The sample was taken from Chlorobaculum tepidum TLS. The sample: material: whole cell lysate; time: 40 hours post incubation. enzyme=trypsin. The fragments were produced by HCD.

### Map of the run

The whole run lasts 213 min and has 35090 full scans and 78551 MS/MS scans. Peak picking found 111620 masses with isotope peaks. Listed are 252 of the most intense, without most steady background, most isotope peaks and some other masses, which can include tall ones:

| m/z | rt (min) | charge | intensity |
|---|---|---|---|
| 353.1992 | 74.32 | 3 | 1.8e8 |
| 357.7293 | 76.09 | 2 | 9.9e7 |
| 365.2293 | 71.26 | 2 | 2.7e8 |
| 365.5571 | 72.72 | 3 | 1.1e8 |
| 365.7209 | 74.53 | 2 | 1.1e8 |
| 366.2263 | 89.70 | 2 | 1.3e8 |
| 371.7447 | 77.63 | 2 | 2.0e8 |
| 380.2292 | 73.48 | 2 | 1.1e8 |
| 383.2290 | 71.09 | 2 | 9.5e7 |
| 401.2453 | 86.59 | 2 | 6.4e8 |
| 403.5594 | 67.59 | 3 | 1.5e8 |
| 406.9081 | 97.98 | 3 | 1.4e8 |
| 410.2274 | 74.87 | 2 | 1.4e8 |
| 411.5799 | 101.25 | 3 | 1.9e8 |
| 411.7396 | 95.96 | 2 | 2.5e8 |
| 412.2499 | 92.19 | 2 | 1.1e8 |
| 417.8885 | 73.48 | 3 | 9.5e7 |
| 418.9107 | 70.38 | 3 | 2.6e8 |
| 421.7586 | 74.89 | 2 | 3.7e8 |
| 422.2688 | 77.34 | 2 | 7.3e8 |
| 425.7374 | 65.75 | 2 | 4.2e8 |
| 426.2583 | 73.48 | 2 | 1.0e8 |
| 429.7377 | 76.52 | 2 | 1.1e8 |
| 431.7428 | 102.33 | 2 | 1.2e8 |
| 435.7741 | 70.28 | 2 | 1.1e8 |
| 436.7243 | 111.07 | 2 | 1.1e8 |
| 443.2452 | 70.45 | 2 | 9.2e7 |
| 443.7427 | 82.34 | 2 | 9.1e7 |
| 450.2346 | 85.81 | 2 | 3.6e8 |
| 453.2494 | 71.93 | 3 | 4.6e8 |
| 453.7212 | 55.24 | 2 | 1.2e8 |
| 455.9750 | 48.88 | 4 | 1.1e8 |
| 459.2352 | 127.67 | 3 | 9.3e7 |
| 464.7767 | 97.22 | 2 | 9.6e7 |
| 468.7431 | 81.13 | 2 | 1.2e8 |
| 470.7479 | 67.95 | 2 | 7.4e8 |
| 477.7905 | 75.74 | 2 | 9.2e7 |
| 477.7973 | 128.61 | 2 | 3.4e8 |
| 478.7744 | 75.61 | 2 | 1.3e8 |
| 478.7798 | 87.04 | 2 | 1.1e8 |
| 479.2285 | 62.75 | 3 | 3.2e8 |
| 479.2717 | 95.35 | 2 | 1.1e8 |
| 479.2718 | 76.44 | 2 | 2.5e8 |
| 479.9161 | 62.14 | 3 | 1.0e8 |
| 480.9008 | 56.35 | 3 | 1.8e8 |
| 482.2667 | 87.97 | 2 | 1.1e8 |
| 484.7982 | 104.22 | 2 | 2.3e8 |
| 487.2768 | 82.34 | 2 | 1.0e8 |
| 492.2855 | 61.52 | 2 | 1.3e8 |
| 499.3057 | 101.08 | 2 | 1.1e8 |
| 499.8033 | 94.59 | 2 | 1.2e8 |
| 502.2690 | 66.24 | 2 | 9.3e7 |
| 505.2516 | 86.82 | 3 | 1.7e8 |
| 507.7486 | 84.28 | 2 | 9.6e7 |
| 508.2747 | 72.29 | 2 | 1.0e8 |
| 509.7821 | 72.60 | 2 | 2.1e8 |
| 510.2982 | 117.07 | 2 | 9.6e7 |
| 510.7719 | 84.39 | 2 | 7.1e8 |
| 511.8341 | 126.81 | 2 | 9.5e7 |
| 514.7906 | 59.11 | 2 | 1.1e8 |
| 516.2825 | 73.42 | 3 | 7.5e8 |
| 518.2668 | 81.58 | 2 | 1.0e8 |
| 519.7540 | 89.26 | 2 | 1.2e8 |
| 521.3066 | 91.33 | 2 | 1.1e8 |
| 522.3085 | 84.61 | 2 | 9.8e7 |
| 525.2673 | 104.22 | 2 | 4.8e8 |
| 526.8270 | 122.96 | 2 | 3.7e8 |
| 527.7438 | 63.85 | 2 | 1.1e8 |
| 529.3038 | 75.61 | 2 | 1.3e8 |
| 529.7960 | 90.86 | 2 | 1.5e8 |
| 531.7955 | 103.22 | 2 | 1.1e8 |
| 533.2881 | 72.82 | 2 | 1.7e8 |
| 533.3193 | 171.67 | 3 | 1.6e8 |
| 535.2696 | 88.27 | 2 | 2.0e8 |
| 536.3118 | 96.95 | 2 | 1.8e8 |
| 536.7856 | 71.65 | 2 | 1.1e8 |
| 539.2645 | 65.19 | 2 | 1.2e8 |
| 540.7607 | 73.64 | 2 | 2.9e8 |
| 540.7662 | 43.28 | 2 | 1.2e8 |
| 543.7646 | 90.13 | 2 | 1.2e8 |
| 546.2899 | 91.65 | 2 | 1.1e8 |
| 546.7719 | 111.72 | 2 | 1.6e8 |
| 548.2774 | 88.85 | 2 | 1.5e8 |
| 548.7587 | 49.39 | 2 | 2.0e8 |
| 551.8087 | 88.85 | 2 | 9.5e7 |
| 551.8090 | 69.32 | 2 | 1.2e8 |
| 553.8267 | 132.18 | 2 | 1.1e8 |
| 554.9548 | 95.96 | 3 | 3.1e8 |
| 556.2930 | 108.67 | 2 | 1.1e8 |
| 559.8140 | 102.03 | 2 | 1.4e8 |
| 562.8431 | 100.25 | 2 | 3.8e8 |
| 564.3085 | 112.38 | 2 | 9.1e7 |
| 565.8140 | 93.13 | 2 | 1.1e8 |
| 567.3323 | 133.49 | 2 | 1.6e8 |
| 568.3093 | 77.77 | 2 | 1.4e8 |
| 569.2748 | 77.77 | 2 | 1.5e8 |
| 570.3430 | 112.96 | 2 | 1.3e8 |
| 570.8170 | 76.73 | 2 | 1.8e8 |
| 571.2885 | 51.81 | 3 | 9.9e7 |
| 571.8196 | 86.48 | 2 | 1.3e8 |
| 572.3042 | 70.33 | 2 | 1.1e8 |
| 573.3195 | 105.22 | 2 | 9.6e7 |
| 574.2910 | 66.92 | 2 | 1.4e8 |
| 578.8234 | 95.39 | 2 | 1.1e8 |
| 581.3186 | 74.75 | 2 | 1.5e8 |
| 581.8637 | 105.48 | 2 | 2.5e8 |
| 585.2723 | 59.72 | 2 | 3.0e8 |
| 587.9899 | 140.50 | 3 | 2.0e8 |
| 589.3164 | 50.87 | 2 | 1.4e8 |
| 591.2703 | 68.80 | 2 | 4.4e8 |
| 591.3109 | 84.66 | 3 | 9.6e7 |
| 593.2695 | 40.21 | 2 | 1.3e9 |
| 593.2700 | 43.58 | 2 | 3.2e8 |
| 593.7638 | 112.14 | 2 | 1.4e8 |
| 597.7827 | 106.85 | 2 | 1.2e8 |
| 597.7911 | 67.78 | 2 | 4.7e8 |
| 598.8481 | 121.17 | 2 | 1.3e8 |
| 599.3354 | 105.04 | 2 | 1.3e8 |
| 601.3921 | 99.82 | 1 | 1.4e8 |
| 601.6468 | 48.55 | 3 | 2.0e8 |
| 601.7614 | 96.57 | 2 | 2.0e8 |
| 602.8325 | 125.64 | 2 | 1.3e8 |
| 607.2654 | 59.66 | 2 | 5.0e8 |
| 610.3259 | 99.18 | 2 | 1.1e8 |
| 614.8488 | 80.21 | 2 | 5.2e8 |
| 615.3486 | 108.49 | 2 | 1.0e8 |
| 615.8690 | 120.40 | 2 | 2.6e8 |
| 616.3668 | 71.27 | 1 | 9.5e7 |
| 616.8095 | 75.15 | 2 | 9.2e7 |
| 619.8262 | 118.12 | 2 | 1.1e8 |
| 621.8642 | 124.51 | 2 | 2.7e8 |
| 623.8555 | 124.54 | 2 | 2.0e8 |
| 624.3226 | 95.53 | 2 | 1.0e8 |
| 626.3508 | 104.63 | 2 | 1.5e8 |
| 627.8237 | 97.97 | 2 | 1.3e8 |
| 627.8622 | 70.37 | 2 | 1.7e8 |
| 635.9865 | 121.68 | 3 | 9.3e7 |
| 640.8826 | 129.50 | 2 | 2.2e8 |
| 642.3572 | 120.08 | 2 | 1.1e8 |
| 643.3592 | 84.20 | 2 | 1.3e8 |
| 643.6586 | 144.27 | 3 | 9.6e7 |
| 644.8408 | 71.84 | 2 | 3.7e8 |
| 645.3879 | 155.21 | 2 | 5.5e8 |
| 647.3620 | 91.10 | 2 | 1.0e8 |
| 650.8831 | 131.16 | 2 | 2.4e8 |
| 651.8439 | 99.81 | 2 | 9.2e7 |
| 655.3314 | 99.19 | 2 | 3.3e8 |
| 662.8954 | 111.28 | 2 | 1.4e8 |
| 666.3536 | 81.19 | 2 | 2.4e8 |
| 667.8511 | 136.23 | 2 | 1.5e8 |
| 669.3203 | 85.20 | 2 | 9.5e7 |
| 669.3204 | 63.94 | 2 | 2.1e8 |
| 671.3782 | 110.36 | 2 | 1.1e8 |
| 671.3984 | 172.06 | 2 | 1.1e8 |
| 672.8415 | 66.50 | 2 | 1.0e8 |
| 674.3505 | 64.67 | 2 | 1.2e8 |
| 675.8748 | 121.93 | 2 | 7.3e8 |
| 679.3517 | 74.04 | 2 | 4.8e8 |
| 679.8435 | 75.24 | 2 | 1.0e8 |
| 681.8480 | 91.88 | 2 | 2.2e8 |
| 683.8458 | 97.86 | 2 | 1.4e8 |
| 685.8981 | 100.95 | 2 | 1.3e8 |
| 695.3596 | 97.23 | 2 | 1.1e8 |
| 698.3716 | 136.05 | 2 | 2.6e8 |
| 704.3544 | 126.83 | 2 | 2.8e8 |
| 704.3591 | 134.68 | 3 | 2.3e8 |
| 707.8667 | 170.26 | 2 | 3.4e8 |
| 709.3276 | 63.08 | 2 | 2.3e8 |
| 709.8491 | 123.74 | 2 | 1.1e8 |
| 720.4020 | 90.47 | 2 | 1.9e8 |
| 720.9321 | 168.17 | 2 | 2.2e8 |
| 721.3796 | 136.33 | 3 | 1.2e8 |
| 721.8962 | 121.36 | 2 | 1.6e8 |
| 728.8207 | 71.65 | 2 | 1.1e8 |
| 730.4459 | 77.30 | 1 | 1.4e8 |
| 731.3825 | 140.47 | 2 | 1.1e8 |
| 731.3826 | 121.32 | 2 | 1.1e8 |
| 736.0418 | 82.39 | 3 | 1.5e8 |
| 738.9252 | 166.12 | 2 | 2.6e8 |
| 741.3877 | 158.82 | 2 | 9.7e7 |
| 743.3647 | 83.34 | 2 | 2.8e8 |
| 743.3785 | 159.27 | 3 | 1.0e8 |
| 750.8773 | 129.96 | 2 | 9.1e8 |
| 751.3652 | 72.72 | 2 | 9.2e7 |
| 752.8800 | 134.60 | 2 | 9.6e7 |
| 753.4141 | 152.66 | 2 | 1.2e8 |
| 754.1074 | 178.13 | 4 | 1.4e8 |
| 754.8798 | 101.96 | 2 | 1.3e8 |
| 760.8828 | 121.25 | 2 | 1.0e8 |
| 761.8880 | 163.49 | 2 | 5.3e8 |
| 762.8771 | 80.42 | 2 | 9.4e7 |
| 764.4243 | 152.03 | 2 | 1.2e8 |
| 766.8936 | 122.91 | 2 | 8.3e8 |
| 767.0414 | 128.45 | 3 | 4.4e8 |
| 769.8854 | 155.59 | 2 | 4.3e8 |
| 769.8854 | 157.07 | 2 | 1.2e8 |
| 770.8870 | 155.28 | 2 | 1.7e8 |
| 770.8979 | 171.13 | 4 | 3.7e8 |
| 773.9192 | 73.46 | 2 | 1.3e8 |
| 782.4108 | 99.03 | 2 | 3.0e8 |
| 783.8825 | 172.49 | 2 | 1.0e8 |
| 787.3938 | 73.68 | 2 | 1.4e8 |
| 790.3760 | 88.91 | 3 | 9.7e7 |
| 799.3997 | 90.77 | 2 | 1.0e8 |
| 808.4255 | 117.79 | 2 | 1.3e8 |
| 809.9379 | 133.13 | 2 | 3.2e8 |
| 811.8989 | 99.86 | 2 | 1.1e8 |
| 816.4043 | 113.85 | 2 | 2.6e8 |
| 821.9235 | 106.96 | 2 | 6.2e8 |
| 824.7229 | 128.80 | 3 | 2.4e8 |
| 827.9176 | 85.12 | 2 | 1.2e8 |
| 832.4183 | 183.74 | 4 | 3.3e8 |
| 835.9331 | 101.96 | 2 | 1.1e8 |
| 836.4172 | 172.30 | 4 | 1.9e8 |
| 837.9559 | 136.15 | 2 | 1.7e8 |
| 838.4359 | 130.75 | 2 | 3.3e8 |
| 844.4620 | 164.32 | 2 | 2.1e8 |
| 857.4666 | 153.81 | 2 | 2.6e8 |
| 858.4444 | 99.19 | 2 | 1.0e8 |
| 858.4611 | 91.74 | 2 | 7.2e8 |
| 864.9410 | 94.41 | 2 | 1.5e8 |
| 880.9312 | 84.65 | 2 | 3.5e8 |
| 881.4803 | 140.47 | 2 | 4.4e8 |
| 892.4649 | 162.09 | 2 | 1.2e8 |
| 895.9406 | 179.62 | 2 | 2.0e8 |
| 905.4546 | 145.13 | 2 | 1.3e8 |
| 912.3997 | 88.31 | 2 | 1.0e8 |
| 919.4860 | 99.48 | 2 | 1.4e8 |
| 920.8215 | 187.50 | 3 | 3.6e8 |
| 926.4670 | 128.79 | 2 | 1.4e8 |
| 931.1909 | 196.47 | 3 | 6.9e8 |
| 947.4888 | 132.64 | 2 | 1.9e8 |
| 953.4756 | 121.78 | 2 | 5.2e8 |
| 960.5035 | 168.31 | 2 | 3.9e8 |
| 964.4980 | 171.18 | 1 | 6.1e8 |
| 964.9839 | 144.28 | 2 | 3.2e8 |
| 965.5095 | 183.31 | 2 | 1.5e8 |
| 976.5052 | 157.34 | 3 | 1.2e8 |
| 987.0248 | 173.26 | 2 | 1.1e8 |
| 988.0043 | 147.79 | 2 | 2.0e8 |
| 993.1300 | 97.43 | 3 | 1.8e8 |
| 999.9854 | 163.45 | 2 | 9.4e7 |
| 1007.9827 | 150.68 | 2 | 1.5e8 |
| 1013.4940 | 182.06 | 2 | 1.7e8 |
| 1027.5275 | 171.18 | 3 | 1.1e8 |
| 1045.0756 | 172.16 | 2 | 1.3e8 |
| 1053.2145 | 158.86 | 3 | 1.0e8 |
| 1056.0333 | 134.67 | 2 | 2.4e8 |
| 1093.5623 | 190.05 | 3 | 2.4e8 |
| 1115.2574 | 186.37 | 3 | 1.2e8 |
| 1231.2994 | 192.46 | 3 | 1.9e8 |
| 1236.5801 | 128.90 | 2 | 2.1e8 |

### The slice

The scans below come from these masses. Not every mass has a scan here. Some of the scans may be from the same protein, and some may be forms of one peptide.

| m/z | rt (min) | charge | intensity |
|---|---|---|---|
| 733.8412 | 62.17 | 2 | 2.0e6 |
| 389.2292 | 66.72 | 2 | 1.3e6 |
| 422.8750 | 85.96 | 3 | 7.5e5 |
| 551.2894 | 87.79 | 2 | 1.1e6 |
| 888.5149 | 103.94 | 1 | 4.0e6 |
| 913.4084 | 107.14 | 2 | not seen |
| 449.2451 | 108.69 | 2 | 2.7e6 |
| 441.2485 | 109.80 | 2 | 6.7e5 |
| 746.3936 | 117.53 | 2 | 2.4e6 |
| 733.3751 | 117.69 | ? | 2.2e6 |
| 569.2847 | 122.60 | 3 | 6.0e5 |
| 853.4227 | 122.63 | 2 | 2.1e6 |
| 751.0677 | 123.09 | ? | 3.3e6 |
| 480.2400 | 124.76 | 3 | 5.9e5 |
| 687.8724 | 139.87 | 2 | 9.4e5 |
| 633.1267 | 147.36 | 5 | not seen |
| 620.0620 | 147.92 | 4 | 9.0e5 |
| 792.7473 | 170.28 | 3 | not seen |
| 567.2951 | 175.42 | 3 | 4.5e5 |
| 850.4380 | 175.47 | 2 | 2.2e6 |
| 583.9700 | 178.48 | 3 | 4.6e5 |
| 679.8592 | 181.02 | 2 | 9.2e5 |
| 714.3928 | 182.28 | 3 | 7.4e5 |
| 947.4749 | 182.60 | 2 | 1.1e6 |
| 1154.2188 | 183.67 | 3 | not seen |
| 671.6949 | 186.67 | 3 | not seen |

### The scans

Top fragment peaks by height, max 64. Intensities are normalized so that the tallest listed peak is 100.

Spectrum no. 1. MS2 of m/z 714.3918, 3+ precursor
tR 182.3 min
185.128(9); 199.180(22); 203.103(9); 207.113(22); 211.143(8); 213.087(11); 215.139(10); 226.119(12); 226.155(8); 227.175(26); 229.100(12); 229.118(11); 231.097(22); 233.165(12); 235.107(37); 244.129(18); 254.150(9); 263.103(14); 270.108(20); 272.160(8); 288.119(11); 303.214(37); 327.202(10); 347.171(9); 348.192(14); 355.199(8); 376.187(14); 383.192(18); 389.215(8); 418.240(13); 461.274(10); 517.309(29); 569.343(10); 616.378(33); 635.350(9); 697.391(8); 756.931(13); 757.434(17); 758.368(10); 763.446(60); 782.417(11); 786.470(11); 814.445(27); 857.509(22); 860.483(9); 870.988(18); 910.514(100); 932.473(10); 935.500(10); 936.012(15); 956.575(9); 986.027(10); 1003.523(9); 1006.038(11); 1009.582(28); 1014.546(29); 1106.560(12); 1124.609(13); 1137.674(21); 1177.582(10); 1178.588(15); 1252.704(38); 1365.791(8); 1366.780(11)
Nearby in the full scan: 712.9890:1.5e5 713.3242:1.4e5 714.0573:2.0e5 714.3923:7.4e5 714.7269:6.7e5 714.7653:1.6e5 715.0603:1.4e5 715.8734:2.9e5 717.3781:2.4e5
Likeliest peptide: LGTELDFIDKVFFVVDRK
Match confidence: near certain, 99%
Source protein: Type I restriction enzyme endonuclease subunit (hsdR, Q8KBB1)
Peak assignments: 303.21 = y(2) | 418.24 = y(3) | 517.31 = y(4) | 616.38 = y(5) | 763.45 = y(6) | 910.51 = y(7) | 1009.58 = y(8) | 1137.67 = y(9) | 569.34 = y(9)^2 | 1252.70 = y(10) | 1365.79 = y(11) | 756.93 = y(12)^2 | 814.45 = y(13)^2 | 870.99 = y(14)^2 | 935.50 = y(15)^2 | 986.03 = y(16)^2 | 1014.55 = y(17)^2 | 272.16 = b(3) | 1006.04 = y(17)-NH3^2 | 254.15 = b(3)-H2O | 383.19 = b(4)-H2O | 758.37 = b(7)-H2O | 203.10 = int TE-CO | 213.09 = int TE-H2O | 229.12 = int LD | 231.10 = int TE | 244.13 = int DK | 263.10 = int DF | 270.11 = int GTE-H2O | 288.12 = int GTE | 376.19 = int LDF | 757.43 = y(12)^2 iso1
Apparently also in the isolation window: YAILLIFQAMDAAGKDSAIK, 3+, precursor 713.72. Ions: 235.11 = b(2) | 348.19 = b(3) | 461.27 = b(4) | 860.48 = y(9) | 1177.58 = y(12)

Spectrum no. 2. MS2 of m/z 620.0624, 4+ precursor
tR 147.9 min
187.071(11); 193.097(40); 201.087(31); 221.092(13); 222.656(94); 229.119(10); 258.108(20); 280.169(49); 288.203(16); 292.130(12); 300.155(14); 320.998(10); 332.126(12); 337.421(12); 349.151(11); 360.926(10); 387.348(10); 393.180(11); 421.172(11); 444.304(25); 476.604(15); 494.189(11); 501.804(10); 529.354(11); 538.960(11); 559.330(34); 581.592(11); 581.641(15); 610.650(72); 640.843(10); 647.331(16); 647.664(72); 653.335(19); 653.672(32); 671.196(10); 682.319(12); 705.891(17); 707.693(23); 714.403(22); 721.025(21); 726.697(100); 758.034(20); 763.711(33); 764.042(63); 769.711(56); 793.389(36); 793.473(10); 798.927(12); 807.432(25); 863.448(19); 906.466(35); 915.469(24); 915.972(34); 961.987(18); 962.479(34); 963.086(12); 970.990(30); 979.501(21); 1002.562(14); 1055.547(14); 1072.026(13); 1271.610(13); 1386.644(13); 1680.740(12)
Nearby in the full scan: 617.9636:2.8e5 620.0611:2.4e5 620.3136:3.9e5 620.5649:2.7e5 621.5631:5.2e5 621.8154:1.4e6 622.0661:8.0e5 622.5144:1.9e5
Likeliest peptide: VAEGYQSEADLERELIDDLRR
Match confidence: near certain, 99%
Source protein: Type I restriction enzyme endonuclease subunit (hsdR, Q8KBB1)
Peak assignments: 444.30 = y(3) | 222.66 = y(3)^2 | 559.33 = y(4) | 280.17 = y(4)^2 | 714.40 = y(11)^2 | 476.60 = y(11)^3 | 807.43 = y(13)^2 | 581.64 = y(14)^3 | 915.47 = y(15)^2 | 610.65 = y(15)^3 | 979.50 = y(16)^2 | 653.34 = y(16)^3 | 707.69 = y(17)^3 | 726.70 = y(18)^3 | 769.71 = y(19)^3 | 793.39 = y(20)^3 | 300.16 = b(3) | 705.89 = y(11)-NH3^2 | 798.93 = y(13)-NH3^2 | 863.45 = y(14)-NH3^2 | 906.47 = y(15)-H2O^2 | 970.99 = y(16)-NH3^2 | 187.07 = int EG | 193.10 = int GY-CO | 201.09 = int AE | 221.09 = int GY | 229.12 = int DL | 258.11 = int AEG | 292.13 = int YQ | 349.15 = int GYQ | 421.17 = int AEGY | 653.67 = y(16)^3 iso1 | 915.97 = y(15)^2 iso1

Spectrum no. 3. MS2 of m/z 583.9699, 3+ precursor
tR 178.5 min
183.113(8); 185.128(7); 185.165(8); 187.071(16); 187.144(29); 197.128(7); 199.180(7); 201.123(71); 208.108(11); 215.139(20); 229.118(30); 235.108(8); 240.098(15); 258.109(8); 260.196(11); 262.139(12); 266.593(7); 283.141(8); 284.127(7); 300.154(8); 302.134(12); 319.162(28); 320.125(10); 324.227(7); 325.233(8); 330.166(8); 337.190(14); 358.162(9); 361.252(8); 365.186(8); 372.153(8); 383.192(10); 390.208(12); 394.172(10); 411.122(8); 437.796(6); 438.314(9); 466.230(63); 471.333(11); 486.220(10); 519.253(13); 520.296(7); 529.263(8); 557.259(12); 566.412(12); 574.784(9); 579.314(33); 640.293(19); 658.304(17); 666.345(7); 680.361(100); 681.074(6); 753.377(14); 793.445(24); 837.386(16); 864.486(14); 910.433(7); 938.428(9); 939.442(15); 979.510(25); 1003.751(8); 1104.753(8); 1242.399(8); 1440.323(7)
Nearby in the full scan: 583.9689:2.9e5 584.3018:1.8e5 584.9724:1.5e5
Likeliest peptide: DLEQATIDAITLFGDK
Match confidence: near certain, 99%
Source protein: Type I restriction enzyme endonuclease subunit (hsdR, Q8KBB1)
Peak assignments: 262.14 = y(2) | 319.16 = y(3) | 466.23 = y(4) | 579.31 = y(5) | 680.36 = y(6) | 793.45 = y(7) | 864.49 = y(8) | 979.51 = y(9) | 229.12 = b(2) | 358.16 = b(3) | 486.22 = b(4) | 557.26 = b(5) | 658.30 = b(6) | 302.13 = y(3)-NH3 | 640.29 = b(6)-H2O | 753.38 = b(7)-H2O | 939.44 = b(9)-H2O | 201.12 = a(2) | 330.17 = a(3) | 529.26 = a(5) | 185.13 = int AI | 187.07 = int DA | 187.14 = int TI-CO | 197.13 = int TI-H2O | 215.14 = int TI | 240.10 = int EQ-H2O | 258.11 = int EQ | 300.15 = int IDA | 320.13 = int FGD

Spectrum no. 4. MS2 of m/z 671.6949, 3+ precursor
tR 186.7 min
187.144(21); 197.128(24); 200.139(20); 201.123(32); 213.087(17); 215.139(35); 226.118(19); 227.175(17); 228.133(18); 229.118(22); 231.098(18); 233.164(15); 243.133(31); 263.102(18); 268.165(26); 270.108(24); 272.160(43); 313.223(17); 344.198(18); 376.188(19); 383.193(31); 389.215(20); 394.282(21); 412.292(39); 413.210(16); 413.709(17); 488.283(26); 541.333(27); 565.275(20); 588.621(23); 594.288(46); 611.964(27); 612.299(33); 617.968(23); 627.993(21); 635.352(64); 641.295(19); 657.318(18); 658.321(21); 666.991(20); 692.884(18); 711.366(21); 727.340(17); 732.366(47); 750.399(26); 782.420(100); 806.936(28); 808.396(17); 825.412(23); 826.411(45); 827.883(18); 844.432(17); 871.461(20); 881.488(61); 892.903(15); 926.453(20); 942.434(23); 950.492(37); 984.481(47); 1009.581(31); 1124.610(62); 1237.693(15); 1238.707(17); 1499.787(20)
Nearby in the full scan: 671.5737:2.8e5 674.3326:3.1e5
Against scan 1, the neutral mass is about 128.09 Da lighter. Recurring here: scan 1's b(3). Shifted by that mass: scan 1's y(4) to 389.22 (y(3) here), y(5) to 488.28 (y(4) here), y(6) to 635.35 (y(5) here), y(7) to 782.42 (y(6) here), y(8) to 881.49 (y(7) here).
Likeliest peptide: LGTELDFIDKVFFVVDR
Match confidence: near certain, 99%
Source protein: Type I restriction enzyme endonuclease subunit (hsdR, Q8KBB1)
Peak assignments: 389.22 = y(3) | 488.28 = y(4) | 635.35 = y(5) | 782.42 = y(6) | 881.49 = y(7) | 1009.58 = y(8) | 1124.61 = y(9) | 1237.69 = y(10) | 692.88 = y(11)^2 | 1499.79 = y(12) | 750.40 = y(12)^2 | 806.94 = y(13)^2 | 871.46 = y(14)^2 | 950.49 = y(16)^2 | 272.16 = b(3) | 383.19 = b(4)-H2O | 376.19 = int LDF | 1238.71 = y(10) iso1

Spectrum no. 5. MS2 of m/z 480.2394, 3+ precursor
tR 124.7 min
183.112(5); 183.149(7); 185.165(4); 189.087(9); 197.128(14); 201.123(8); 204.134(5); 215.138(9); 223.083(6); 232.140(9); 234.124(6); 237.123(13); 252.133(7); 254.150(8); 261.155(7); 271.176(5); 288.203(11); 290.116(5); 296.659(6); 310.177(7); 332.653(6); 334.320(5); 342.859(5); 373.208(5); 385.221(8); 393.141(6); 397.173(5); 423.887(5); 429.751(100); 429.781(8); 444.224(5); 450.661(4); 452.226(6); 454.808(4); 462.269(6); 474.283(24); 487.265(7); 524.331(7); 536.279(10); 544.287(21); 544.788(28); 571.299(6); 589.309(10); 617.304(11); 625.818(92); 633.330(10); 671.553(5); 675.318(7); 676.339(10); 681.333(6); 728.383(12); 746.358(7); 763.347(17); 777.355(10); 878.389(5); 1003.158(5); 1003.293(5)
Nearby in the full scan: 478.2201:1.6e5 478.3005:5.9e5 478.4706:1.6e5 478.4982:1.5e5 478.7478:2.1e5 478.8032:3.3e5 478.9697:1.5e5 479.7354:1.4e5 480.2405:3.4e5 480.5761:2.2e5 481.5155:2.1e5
Likeliest peptide: STYNDIRDWLR
Match confidence: near certain, 99%
Source protein: Type I restriction enzyme endonuclease subunit (hsdR, Q8KBB1)
Peak assignments: 288.20 = y(2) | 474.28 = y(3) | 589.31 = y(4) | 373.21 = y(5)^2 | 429.75 = y(6)^2 | 487.27 = y(7)^2 | 544.29 = y(8)^2 | 625.82 = y(9)^2 | 676.34 = y(10)^2 | 189.09 = b(2) | 271.18 = y(2)-NH3 | 571.30 = y(4)-H2O | 728.38 = y(5)-NH3 | 617.30 = y(9)-NH3^2 | 385.22 = int DIR | 393.14 = int YND | 544.79 = y(8)^2 iso1

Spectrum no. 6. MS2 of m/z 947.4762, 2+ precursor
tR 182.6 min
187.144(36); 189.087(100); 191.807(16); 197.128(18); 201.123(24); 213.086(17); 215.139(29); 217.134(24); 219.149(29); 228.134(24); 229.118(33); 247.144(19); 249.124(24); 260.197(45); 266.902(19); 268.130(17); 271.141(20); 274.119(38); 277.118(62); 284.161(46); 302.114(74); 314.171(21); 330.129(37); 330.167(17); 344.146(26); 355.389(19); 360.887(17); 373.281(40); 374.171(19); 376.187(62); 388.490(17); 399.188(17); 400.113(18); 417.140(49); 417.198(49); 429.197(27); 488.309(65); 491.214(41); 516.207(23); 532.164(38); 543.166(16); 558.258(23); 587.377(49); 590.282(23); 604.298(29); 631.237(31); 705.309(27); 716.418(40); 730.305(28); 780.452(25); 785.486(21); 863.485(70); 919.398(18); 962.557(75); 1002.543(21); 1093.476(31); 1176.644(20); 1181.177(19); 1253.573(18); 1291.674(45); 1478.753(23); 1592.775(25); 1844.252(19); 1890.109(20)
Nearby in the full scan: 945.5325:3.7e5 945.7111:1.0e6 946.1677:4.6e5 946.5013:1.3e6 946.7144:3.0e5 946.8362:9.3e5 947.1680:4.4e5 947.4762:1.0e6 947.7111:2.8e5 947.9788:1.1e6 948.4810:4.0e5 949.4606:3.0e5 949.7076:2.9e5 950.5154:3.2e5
Likeliest peptide: STIDWDDVVFEVDLLK
Match confidence: near certain, 99%
Source protein: Type I restriction enzyme endonuclease subunit (hsdR, Q8KBB1)
Peak assignments: 260.20 = y(2) | 373.28 = y(3) | 488.31 = y(4) | 587.38 = y(5) | 716.42 = y(6) | 863.49 = y(7) | 962.56 = y(8) | 1176.64 = y(10) | 1291.67 = y(11) | 1592.78 = y(13) | 189.09 = b(2) | 417.20 = b(4) | 284.16 = b(3)-H2O | 399.19 = b(4)-H2O | 314.17 = int DVV | 330.13 = int DDV | 330.17 = int TID | 344.15 = int EVD | 376.19 = int VFE | 417.14 = int DWD | 429.20 = int DDVV | 491.21 = int FEVD | 516.21 = int WDDV | 532.16 = int DWDD

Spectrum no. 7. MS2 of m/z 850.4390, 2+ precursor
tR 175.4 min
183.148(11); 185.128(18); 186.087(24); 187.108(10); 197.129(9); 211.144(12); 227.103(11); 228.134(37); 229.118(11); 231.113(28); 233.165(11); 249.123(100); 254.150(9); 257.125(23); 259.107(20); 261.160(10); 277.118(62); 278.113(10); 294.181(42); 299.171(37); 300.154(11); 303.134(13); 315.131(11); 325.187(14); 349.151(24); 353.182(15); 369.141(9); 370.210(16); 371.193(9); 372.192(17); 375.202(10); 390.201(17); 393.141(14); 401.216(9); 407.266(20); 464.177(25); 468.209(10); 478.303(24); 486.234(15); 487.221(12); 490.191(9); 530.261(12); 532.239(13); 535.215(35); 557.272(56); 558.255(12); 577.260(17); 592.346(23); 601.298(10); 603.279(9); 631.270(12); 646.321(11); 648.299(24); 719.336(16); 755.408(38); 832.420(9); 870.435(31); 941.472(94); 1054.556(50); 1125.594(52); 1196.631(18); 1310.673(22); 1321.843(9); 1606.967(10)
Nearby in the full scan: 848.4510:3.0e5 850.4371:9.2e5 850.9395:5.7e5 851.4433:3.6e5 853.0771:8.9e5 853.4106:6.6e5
Likeliest peptide: EFLNAAIADYNALFK
Match confidence: near certain, 99%
Source protein: Type I restriction enzyme endonuclease subunit (hsdR, Q8KBB1)
Peak assignments: 294.18 = y(2) | 407.27 = y(3) | 478.30 = y(4) | 592.35 = y(5) | 755.41 = y(6) | 870.44 = y(7) | 941.47 = y(8) | 1054.56 = y(9) | 1125.59 = y(10) | 1196.63 = y(11) | 1310.67 = y(12) | 277.12 = b(2) | 390.20 = b(3) | 646.32 = b(6) | 259.11 = b(2)-H2O | 372.19 = b(3)-H2O | 486.23 = b(4)-H2O | 487.22 = b(4)-NH3 | 557.27 = b(5)-H2O | 558.26 = b(5)-NH3 | 249.12 = a(2) | 185.13 = int AI | 186.09 = int NA | 228.13 = int LN | 233.17 = int FL-CO | 257.13 = int NAA | 261.16 = int FL | 278.11 = int YN | 299.17 = int LNA | 300.15 = int IAD | 349.15 = int YNA | 370.21 = int LNAA | 371.19 = int AIAD | 375.20 = int FLN | 393.14 = int DYN | 464.18 = int ADYN

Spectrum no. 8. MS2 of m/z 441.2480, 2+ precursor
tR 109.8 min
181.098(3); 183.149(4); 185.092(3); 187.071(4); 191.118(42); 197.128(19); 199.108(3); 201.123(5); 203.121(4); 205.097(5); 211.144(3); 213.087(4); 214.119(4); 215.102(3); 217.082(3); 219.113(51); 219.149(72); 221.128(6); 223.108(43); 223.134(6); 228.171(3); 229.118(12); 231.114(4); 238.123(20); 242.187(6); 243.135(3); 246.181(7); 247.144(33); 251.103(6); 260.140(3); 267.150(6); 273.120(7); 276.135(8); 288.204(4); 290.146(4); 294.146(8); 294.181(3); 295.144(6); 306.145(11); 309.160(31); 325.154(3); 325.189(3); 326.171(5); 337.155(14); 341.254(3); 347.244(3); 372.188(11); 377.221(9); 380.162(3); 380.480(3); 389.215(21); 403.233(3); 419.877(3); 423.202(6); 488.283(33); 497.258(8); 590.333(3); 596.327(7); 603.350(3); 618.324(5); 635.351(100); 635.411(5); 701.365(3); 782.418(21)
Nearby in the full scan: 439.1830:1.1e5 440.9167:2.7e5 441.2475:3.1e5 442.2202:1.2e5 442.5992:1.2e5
Against scan 4, this peptide measures about 1131.58 Da lighter. The peaks in common include that scan's y(3), y(4), y(5) and y(6).
Likeliest peptide: VFFVVDR
Match confidence: near certain, 99%
Source protein: Type I restriction enzyme endonuclease subunit (hsdR, Q8KBB1)
Peak assignments: 290.15 = y(2) | 389.22 = y(3) | 488.28 = y(4) | 635.35 = y(5) | 782.42 = y(6) | 247.14 = b(2) | 273.12 = y(2)-NH3 | 372.19 = y(3)-NH3 | 618.32 = y(5)-NH3 | 219.15 = a(2) | 215.10 = int VD | 267.15 = int FF-CO | 295.14 = int FF
Apparently also in the isolation window: LKVFDQNVMVK, 3+, precursor 440.92. Ions: 242.19 = b(2) | 246.18 = y(2) | 341.25 = b(3) | 377.22 = y(3) | 590.33 = y(5) | 603.35 = b(5)

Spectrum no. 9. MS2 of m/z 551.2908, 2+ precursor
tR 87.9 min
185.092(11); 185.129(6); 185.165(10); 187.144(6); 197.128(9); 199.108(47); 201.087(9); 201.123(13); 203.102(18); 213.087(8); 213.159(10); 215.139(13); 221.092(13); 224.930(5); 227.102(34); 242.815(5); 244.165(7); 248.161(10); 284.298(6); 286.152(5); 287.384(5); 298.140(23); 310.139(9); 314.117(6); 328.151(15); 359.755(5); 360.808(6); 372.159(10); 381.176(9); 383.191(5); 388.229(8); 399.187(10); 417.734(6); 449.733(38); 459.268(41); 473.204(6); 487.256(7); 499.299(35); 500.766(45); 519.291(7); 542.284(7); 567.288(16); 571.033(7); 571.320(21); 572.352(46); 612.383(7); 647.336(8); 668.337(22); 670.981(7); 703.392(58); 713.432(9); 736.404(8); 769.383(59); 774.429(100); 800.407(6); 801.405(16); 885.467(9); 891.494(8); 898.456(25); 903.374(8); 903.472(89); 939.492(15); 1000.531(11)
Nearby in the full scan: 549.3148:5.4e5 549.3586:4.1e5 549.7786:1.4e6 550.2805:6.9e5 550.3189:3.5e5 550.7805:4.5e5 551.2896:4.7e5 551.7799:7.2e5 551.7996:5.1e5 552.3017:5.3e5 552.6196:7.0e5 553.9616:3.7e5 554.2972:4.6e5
Likeliest peptide: TPEAMLANVR
Match confidence: near certain, 99%
Source protein: Type I restriction enzyme endonuclease subunit (hsdR, Q8KBB1)
Peak assignments: 388.23 = y(3) | 459.27 = y(4) | 572.35 = y(5) | 703.39 = y(6) | 774.43 = y(7) | 903.47 = y(8) | 1000.53 = y(9) | 500.77 = y(9)^2 | 199.11 = b(2) | 328.15 = b(3) | 399.19 = b(4) | 885.47 = y(8)-H2O | 310.14 = b(3)-H2O | 381.18 = b(4)-H2O | 542.28 = p-H2O^2 | 185.13 = int LA | 201.09 = int EA | 227.10 = int PE | 298.14 = int PEA
Apparently also in the isolation window: YGITTSFGTR, 2+, precursor 551.78. Ions: 221.09 = b(2) | 567.29 = y(5) | 668.34 = y(6) | 769.38 = y(7) | 939.49 = y(9)

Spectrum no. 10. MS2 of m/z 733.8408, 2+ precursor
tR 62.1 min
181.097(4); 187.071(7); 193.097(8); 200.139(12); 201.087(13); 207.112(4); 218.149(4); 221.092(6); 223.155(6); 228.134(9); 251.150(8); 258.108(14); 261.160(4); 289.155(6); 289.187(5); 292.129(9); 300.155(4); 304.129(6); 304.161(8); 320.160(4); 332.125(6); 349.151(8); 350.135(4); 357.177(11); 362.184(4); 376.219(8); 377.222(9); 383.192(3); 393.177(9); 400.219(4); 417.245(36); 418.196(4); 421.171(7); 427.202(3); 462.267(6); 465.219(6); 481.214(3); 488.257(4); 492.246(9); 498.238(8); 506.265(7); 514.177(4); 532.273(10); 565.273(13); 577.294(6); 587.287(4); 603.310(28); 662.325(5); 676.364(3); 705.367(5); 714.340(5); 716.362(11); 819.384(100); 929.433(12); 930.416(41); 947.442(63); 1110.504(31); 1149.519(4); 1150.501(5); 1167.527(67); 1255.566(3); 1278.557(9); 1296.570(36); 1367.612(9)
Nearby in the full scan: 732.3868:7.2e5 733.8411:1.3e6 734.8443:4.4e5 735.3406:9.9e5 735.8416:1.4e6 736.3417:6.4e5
Likeliest peptide: VAEGYQSEADLER
Match confidence: near certain, 99%
Source protein: Type I restriction enzyme endonuclease subunit (hsdR, Q8KBB1)
Peak assignments: 304.16 = y(2) | 417.25 = y(3) | 532.27 = y(4) | 603.31 = y(5) | 819.38 = y(7) | 947.44 = y(8) | 1110.50 = y(9) | 1167.53 = y(10) | 1296.57 = y(11) | 1367.61 = y(12) | 300.16 = b(3) | 357.18 = b(4) | 400.22 = y(3)-NH3 | 714.34 = y(6)-H2O | 929.43 = y(8)-H2O | 930.42 = y(8)-NH3 | 465.22 = y(8)-H2O^2 | 1149.52 = y(10)-H2O | 1150.50 = y(10)-NH3 | 1278.56 = y(11)-H2O | 187.07 = int EG | 193.10 = int GY-CO | 201.09 = int AE | 221.09 = int GY | 258.11 = int AEG | 292.13 = int YQ | 332.13 = int EGY-H2O | 349.15 = int GYQ | 350.14 = int EGY | 421.17 = int AEGY

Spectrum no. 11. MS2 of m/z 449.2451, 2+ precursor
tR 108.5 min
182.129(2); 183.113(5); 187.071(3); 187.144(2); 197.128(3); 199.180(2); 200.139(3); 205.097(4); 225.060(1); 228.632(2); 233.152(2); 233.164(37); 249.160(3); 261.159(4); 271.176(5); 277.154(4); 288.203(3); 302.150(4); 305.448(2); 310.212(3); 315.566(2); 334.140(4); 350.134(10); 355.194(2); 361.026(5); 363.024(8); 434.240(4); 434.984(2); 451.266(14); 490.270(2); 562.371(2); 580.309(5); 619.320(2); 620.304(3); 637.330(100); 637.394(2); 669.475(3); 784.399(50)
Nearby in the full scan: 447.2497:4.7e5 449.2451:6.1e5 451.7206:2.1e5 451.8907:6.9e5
Likeliest peptide: LFGEYLR
Match confidence: near certain, 99%
Source protein: Type I restriction enzyme endonuclease subunit (hsdR, Q8KBB1)
Peak assignments: 288.20 = y(2) | 451.27 = y(3) | 580.31 = y(4) | 637.33 = y(5) | 784.40 = y(6) | 261.16 = b(2) | 271.18 = y(2)-NH3 | 434.24 = y(3)-NH3 | 619.32 = y(5)-H2O | 620.30 = y(5)-NH3 | 233.16 = a(2) | 187.07 = int GE | 205.10 = int FG | 249.16 = int YL-CO | 277.15 = int YL | 334.14 = int FGE | 350.13 = int GEY

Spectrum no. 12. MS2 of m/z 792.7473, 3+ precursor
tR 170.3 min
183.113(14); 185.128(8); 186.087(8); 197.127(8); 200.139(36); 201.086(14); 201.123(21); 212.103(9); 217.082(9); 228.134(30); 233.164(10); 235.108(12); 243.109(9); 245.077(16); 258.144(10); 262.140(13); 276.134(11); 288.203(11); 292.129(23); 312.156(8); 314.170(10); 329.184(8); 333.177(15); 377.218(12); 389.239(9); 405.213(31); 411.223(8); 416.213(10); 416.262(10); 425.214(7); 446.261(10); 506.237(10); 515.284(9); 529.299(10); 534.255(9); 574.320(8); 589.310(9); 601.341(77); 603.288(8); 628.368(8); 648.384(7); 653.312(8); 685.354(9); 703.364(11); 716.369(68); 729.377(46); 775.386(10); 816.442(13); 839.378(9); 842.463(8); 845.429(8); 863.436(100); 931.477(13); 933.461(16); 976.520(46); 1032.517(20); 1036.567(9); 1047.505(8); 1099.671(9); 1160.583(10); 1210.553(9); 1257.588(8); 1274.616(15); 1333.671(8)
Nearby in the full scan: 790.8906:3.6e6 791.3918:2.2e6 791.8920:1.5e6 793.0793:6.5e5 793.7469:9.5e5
Likeliest peptide: AKESLVVDFINQTDLEQLADK
Match confidence: near certain, 99%
Source protein: Type I restriction enzyme endonuclease subunit (hsdR, Q8KBB1)
Peak assignments: 262.14 = y(2) | 333.18 = y(3) | 446.26 = y(4) | 574.32 = y(5) | 703.36 = y(6) | 816.44 = y(7) | 931.48 = y(8) | 1032.52 = y(9) | 1160.58 = y(10) | 1274.62 = y(11) | 200.14 = b(2) | 329.18 = b(3) | 416.21 = b(4) | 529.30 = b(5) | 628.37 = b(6) | 842.46 = b(8) | 685.35 = y(6)-H2O | 1257.59 = y(11)-NH3 | 183.11 = b(2)-NH3 | 312.16 = b(3)-NH3 | 314.17 = int VVD
Apparently also in the isolation window: GAVFQNNITVDELLFDGQQIR, 3+, precursor 793.08. Ions: 228.13 = b(3) | 288.20 = y(2) | 416.26 = y(3) | 601.34 = y(5) | 716.37 = y(6) | 863.44 = y(7) | 976.52 = y(8) | 1333.67 = y(11)

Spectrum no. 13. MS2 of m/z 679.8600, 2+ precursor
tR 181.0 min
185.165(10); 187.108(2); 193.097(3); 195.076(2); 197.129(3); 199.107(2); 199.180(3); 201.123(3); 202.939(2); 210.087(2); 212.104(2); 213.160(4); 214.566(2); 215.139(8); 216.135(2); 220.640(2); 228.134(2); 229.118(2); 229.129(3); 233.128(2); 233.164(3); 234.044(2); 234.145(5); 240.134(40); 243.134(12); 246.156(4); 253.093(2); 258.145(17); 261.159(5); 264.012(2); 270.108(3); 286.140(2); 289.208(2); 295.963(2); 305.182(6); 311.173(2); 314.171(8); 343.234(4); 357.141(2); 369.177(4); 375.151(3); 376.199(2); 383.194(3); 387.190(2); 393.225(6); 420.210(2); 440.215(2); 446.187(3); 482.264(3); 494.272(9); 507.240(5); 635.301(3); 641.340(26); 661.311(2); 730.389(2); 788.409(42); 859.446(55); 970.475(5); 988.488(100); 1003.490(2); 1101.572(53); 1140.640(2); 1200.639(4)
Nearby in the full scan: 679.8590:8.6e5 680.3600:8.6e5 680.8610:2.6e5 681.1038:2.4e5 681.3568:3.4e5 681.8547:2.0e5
Likeliest peptide: ASVIEAFFTFAR
Match confidence: near certain, 99%
Source protein: Type I restriction enzyme endonuclease subunit (hsdR, Q8KBB1)
Peak assignments: 246.16 = y(2) | 393.23 = y(3) | 494.27 = y(4) | 641.34 = y(5) | 788.41 = y(6) | 859.45 = y(7) | 988.49 = y(8) | 1101.57 = y(9) | 1200.64 = y(10) | 258.15 = b(3) | 229.13 = y(2)-NH3 | 376.20 = y(3)-NH3 | 970.48 = y(8)-H2O | 240.13 = b(3)-H2O | 482.26 = b(5)-H2O | 185.17 = int VI-CO | 187.11 = int SV | 213.16 = int VI | 215.14 = int IE-CO | 243.13 = int IE | 314.17 = int IEA

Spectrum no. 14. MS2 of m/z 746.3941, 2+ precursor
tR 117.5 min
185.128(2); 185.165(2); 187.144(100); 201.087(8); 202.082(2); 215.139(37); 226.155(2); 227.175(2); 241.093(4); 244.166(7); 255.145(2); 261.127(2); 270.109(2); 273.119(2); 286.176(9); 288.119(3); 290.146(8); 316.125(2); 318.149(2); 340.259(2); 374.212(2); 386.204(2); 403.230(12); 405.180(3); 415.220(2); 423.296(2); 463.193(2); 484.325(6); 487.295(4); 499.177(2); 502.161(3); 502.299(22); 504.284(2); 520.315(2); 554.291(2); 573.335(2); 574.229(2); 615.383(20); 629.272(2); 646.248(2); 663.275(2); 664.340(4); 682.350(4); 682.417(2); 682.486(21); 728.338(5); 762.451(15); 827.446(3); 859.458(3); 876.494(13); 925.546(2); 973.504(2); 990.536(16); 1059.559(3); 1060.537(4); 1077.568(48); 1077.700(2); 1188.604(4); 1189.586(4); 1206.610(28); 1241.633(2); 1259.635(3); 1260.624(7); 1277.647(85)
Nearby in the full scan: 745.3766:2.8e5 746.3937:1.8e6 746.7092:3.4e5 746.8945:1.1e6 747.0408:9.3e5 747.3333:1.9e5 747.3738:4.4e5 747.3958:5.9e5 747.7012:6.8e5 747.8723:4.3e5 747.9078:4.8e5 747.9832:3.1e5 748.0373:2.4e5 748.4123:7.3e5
Likeliest peptide: TIAESNNFIVLDR
Match confidence: near certain, 99%
Source protein: Type I restriction enzyme endonuclease subunit (hsdR, Q8KBB1)
Peak assignments: 290.15 = y(2) | 403.23 = y(3) | 502.30 = y(4) | 615.38 = y(5) | 762.45 = y(6) | 876.49 = y(7) | 990.54 = y(8) | 1077.57 = y(9) | 1206.61 = y(10) | 1277.65 = y(11) | 215.14 = b(2) | 286.18 = b(3) | 415.22 = b(4) | 273.12 = y(2)-NH3 | 386.20 = y(3)-NH3 | 973.50 = y(8)-NH3 | 1059.56 = y(9)-H2O | 1060.54 = y(9)-NH3 | 1188.60 = y(10)-H2O | 1189.59 = y(10)-NH3 | 1259.64 = y(11)-H2O | 1260.62 = y(11)-NH3 | 187.14 = a(2) | 185.13 = int IA | 201.09 = int AE | 202.08 = int SN | 270.11 = int AES-H2O | 288.12 = int AES | 316.13 = int SNN | 463.19 = int SNNF

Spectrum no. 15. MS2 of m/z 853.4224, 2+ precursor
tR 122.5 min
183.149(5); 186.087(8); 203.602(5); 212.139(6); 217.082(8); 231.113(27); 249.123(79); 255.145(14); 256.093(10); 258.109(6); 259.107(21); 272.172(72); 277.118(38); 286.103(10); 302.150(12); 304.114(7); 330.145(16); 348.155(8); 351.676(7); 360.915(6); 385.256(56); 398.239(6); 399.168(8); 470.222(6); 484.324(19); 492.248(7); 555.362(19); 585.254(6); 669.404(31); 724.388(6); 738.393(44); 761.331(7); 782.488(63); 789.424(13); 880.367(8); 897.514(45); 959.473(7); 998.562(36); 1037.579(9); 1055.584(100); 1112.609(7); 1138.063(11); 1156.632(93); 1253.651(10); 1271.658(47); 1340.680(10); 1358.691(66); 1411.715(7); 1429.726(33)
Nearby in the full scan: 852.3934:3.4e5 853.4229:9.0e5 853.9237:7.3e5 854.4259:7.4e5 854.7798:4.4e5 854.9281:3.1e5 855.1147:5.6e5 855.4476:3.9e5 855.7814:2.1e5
Likeliest peptide: EFASDTGTDLNAVLPR
Match confidence: near certain, 99%
Source protein: Type I restriction enzyme endonuclease subunit (hsdR, Q8KBB1)
Peak assignments: 272.17 = y(2) | 385.26 = y(3) | 484.32 = y(4) | 555.36 = y(5) | 669.40 = y(6) | 782.49 = y(7) | 897.51 = y(8) | 998.56 = y(9) | 1055.58 = y(10) | 1156.63 = y(11) | 1271.66 = y(12) | 1358.69 = y(13) | 1429.73 = y(14) | 277.12 = b(2) | 348.16 = b(3) | 255.15 = y(2)-NH3 | 1037.58 = y(10)-H2O | 1253.65 = y(12)-H2O | 1340.68 = y(13)-H2O | 1411.72 = y(14)-H2O | 259.11 = b(2)-H2O | 330.15 = b(3)-H2O | 249.12 = a(2) | 186.09 = int NA | 217.08 = int DT | 286.10 = int SDT-H2O | 304.11 = int SDT | 398.24 = int LNAV

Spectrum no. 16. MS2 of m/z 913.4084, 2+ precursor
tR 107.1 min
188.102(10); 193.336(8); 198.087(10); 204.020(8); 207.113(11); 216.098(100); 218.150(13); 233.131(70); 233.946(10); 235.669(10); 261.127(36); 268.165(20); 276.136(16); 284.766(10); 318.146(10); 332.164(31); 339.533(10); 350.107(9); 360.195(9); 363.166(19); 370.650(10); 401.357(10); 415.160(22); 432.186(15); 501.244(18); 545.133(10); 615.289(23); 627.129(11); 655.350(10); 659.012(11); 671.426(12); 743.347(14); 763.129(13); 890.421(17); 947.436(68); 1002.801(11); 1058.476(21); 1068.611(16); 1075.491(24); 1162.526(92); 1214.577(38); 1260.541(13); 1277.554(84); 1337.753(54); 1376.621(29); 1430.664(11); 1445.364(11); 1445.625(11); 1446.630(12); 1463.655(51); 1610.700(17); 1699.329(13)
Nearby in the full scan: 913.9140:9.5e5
Likeliest peptide: TNFSVDSQGFQNYYR
Match confidence: near certain, 99%
Source protein: Type I restriction enzyme endonuclease subunit (hsdR, Q8KBB1)
Peak assignments: 501.24 = y(3) | 615.29 = y(4) | 743.35 = y(5) | 890.42 = y(6) | 947.44 = y(7) | 1075.49 = y(8) | 1162.53 = y(9) | 1277.55 = y(10) | 1376.62 = y(11) | 1463.66 = y(12) | 216.10 = b(2) | 363.17 = b(3) | 1058.48 = y(8)-NH3 | 1446.63 = y(12)-NH3 | 198.09 = b(2)-H2O | 432.19 = b(4)-H2O | 188.10 = a(2) | 276.14 = int FQ

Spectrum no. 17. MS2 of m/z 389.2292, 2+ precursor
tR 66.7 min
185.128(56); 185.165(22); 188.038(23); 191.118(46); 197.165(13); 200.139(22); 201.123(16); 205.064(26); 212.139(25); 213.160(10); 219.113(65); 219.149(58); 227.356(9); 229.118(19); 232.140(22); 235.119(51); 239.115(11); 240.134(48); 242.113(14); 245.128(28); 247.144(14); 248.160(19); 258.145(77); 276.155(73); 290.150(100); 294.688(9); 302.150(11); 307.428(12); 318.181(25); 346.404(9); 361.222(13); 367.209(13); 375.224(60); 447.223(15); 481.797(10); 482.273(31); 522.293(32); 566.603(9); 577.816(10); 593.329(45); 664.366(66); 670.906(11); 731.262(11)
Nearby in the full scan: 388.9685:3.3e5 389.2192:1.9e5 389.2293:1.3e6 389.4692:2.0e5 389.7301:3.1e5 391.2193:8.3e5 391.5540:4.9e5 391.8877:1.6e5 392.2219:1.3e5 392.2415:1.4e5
Likeliest peptide: IAAFVEK
Match confidence: near certain, 99%
Source protein: Type I restriction enzyme endonuclease subunit (hsdR, Q8KBB1)
Peak assignments: 276.16 = y(2) | 375.22 = y(3) | 522.29 = y(4) | 593.33 = y(5) | 664.37 = y(6) | 185.13 = b(2) | 258.15 = y(2)-H2O | 290.15 = int AAF | 318.18 = int AFV | 447.22 = int AFVE

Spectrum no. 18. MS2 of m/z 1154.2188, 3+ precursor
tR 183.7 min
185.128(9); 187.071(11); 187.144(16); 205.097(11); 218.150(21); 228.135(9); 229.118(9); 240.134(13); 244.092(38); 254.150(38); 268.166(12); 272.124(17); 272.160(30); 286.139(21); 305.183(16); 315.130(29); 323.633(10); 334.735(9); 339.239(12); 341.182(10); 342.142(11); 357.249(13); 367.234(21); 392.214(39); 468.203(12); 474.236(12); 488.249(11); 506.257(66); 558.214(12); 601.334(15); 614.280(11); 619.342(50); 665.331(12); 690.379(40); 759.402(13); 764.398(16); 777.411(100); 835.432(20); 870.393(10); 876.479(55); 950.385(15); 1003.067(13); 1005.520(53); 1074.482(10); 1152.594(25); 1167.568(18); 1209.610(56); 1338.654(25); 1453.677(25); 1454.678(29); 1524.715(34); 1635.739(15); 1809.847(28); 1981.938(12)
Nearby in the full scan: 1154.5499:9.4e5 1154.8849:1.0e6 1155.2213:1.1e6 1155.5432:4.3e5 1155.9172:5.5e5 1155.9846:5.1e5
Likeliest peptide: VATIFSYAANEAQDAVGDIADEGFEVSALNSSAK
Match confidence: near certain, 99%
Source protein: Type I restriction enzyme endonuclease subunit (hsdR, Q8KBB1)
Peak assignments: 218.15 = y(2) | 305.18 = y(3) | 392.21 = y(4) | 506.26 = y(5) | 690.38 = y(7) | 777.41 = y(8) | 876.48 = y(9) | 1005.52 = y(10) | 1152.59 = y(11) | 1209.61 = y(12) | 1338.65 = y(13) | 1453.68 = y(14) | 1524.72 = y(15) | 1809.85 = y(18) | 272.16 = b(3) | 619.34 = b(6) | 1167.57 = b(11) | 488.25 = y(5)-H2O | 759.40 = y(8)-H2O | 254.15 = b(3)-H2O | 367.23 = b(4)-H2O | 601.33 = b(6)-H2O | 764.40 = b(7)-H2O | 835.43 = b(8)-H2O | 185.13 = int IA | 187.07 = int DA | 205.10 = int GF | 228.14 = int LN | 229.12 = int DI | 244.09 = int NE | 272.12 = int VGD | 286.14 = int DAV | 315.13 = int ANE | 1454.68 = y(14) iso1

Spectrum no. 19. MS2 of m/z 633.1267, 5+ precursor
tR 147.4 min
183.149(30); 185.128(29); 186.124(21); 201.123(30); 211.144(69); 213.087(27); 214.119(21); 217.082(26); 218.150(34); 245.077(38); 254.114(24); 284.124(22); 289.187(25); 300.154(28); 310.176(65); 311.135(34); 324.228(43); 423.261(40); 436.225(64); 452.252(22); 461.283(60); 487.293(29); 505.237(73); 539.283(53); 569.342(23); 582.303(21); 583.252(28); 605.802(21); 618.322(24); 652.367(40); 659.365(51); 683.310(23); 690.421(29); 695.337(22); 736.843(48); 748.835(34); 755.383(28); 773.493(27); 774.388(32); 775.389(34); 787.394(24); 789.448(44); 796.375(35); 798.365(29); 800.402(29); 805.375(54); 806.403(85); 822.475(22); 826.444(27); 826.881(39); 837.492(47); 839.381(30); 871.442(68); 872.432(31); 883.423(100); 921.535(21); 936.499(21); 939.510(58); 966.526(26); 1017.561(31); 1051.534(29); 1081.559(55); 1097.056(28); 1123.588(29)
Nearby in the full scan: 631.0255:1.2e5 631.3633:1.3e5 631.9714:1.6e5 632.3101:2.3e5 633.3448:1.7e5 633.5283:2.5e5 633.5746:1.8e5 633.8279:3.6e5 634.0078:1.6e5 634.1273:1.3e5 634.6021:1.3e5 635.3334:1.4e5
Likeliest peptide: VTDSLEHIGGFESPDVRPVLAAPDALHYR
Match confidence: toss-up, 60%
Source protein: Uncharacterized RNA methyltransferase CT0009 (CT0009, Q8KGF9), if the peptide is right
Peak assignments: 659.37 = y(5) | 774.39 = y(6) | 871.44 = y(7) | 436.23 = y(7)^2 | 789.45 = y(14)^2 | 201.12 = b(2) | 1097.06 = y(20)-NH3^2
Apparently also in the isolation window: IGAIREALDESDHSDVGILSYAAK, 4+, precursor 633.32. Ions: 218.15 = y(2) | 289.19 = y(3) | 452.25 = y(4) | 539.28 = y(5) | 652.37 = y(6) | 822.48 = y(8) | 921.54 = y(9)

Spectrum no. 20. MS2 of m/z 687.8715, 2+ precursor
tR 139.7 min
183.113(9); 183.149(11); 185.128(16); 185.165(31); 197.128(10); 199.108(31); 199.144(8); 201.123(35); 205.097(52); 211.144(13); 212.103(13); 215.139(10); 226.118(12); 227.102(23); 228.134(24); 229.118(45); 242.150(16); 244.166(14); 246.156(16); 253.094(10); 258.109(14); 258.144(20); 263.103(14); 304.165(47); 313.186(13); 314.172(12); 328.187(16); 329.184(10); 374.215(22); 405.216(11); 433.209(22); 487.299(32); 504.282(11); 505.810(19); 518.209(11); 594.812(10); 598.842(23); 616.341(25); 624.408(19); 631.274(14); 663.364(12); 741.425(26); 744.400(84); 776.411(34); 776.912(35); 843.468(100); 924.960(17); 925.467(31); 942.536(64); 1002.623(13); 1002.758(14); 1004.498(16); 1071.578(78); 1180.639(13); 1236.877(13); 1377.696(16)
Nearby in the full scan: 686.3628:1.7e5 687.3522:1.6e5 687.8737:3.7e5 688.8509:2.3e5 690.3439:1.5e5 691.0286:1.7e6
Likeliest peptide: GFVEVVQELQAR
Match confidence: near certain, 99%
Source protein: Type I restriction enzyme endonuclease subunit (hsdR, Q8KBB1)
Peak assignments: 246.16 = y(2) | 374.22 = y(3) | 487.30 = y(4) | 616.34 = y(5) | 744.40 = y(6) | 843.47 = y(7) | 942.54 = y(8) | 1071.58 = y(9) | 205.10 = b(2) | 304.17 = b(3) | 433.21 = b(4) | 405.22 = a(4) | 199.14 = int VV | 201.12 = int VE-CO | 228.13 = int VQ | 229.12 = int VE | 242.15 = int LQ | 258.11 = int QE | 313.19 = int LQA | 328.19 = int VEV

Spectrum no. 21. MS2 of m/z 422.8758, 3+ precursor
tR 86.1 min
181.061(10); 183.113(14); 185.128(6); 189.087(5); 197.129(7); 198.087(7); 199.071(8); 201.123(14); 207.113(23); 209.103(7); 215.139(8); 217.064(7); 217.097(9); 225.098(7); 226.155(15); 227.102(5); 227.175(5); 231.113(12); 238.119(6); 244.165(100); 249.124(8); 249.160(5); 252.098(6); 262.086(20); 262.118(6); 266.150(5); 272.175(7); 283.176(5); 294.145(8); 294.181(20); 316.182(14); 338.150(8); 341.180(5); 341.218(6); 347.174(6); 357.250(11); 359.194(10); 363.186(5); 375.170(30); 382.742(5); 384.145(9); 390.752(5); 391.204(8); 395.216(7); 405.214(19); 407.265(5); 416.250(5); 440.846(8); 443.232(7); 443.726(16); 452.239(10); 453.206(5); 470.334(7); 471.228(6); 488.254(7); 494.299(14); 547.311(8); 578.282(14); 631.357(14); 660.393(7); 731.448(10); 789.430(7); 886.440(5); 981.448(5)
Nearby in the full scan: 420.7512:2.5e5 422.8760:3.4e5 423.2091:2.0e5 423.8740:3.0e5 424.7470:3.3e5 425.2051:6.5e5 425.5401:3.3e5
Likeliest peptide: ESFNSAHSLFK
Match confidence: near certain, 99%
Source protein: Type I restriction enzyme endonuclease subunit (hsdR, Q8KBB1)
Peak assignments: 294.18 = y(2) | 407.27 = y(3) | 494.30 = y(4) | 631.36 = y(5) | 316.18 = y(5)^2 | 789.43 = y(7) | 395.22 = y(7)^2 | 452.24 = y(8)^2 | 886.44 = y(8)-NH3 | 443.23 = y(8)-H2O^2 | 443.73 = y(8)-NH3^2 | 199.07 = b(2)-H2O | 189.09 = a(2)

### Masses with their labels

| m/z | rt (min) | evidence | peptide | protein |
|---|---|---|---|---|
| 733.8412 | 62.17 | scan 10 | VAEGYQSEADLER | hsdR |
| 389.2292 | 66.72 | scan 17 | IAAFVEK | hsdR |
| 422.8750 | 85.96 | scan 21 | ESFNSAHSLFK | hsdR |
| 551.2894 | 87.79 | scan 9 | TPEAMLANVR | hsdR |
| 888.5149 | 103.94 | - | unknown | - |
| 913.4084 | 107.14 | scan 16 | TNFSVDSQGFQNYYR | hsdR |
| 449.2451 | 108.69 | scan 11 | LFGEYLR | hsdR |
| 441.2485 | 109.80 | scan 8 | VFFVVDR | hsdR |
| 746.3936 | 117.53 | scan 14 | TIAESNNFIVLDR | hsdR |
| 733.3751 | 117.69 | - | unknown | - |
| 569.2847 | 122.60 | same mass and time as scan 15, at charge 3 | EFASDTGTDLNAVLPR | hsdR |
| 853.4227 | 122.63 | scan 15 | EFASDTGTDLNAVLPR | hsdR |
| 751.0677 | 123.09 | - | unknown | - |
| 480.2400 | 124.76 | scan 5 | STYNDIRDWLR | hsdR |
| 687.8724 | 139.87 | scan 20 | GFVEVVQELQAR | hsdR |
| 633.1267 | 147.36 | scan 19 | VTDSLEHIGGFESPDVRPVLAAPDALHYR (uncertain) | CT0009, if the peptide is right |
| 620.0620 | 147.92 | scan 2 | VAEGYQSEADLERELIDDLRR | hsdR |
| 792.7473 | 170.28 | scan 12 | AKESLVVDFINQTDLEQLADK | hsdR |
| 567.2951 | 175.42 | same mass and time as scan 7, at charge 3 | EFLNAAIADYNALFK | hsdR |
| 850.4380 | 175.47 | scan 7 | EFLNAAIADYNALFK | hsdR |
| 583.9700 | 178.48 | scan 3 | DLEQATIDAITLFGDK | hsdR |
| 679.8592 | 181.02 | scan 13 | ASVIEAFFTFAR | hsdR |
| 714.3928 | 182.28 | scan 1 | LGTELDFIDKVFFVVDRK | hsdR |
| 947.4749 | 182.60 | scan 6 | STIDWDDVVFEVDLLK | hsdR |
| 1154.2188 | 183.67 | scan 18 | VATIFSYAANEAQDAVGDIADEGFEVSALNSSAK | hsdR |
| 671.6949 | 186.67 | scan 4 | LGTELDFIDKVFFVVDR | hsdR |

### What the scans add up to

- Scans 1, 2, 3, 4, 5, 6, 7, 8, 9, 10, 11, 12, 13, 14, 15, 16, 17, 18, 20 and 21: 20 peptides of Type I restriction enzyme endonuclease subunit (hsdR, Q8KBB1). These scans cover residues 10-22, 29-49, 60-69, 222-232, 359-376, 606-669, 748-763, 792-803, 822-828, 889-899, 910-925, 967-999, 1031-1046 and 1065-1071 of its 1079 residues.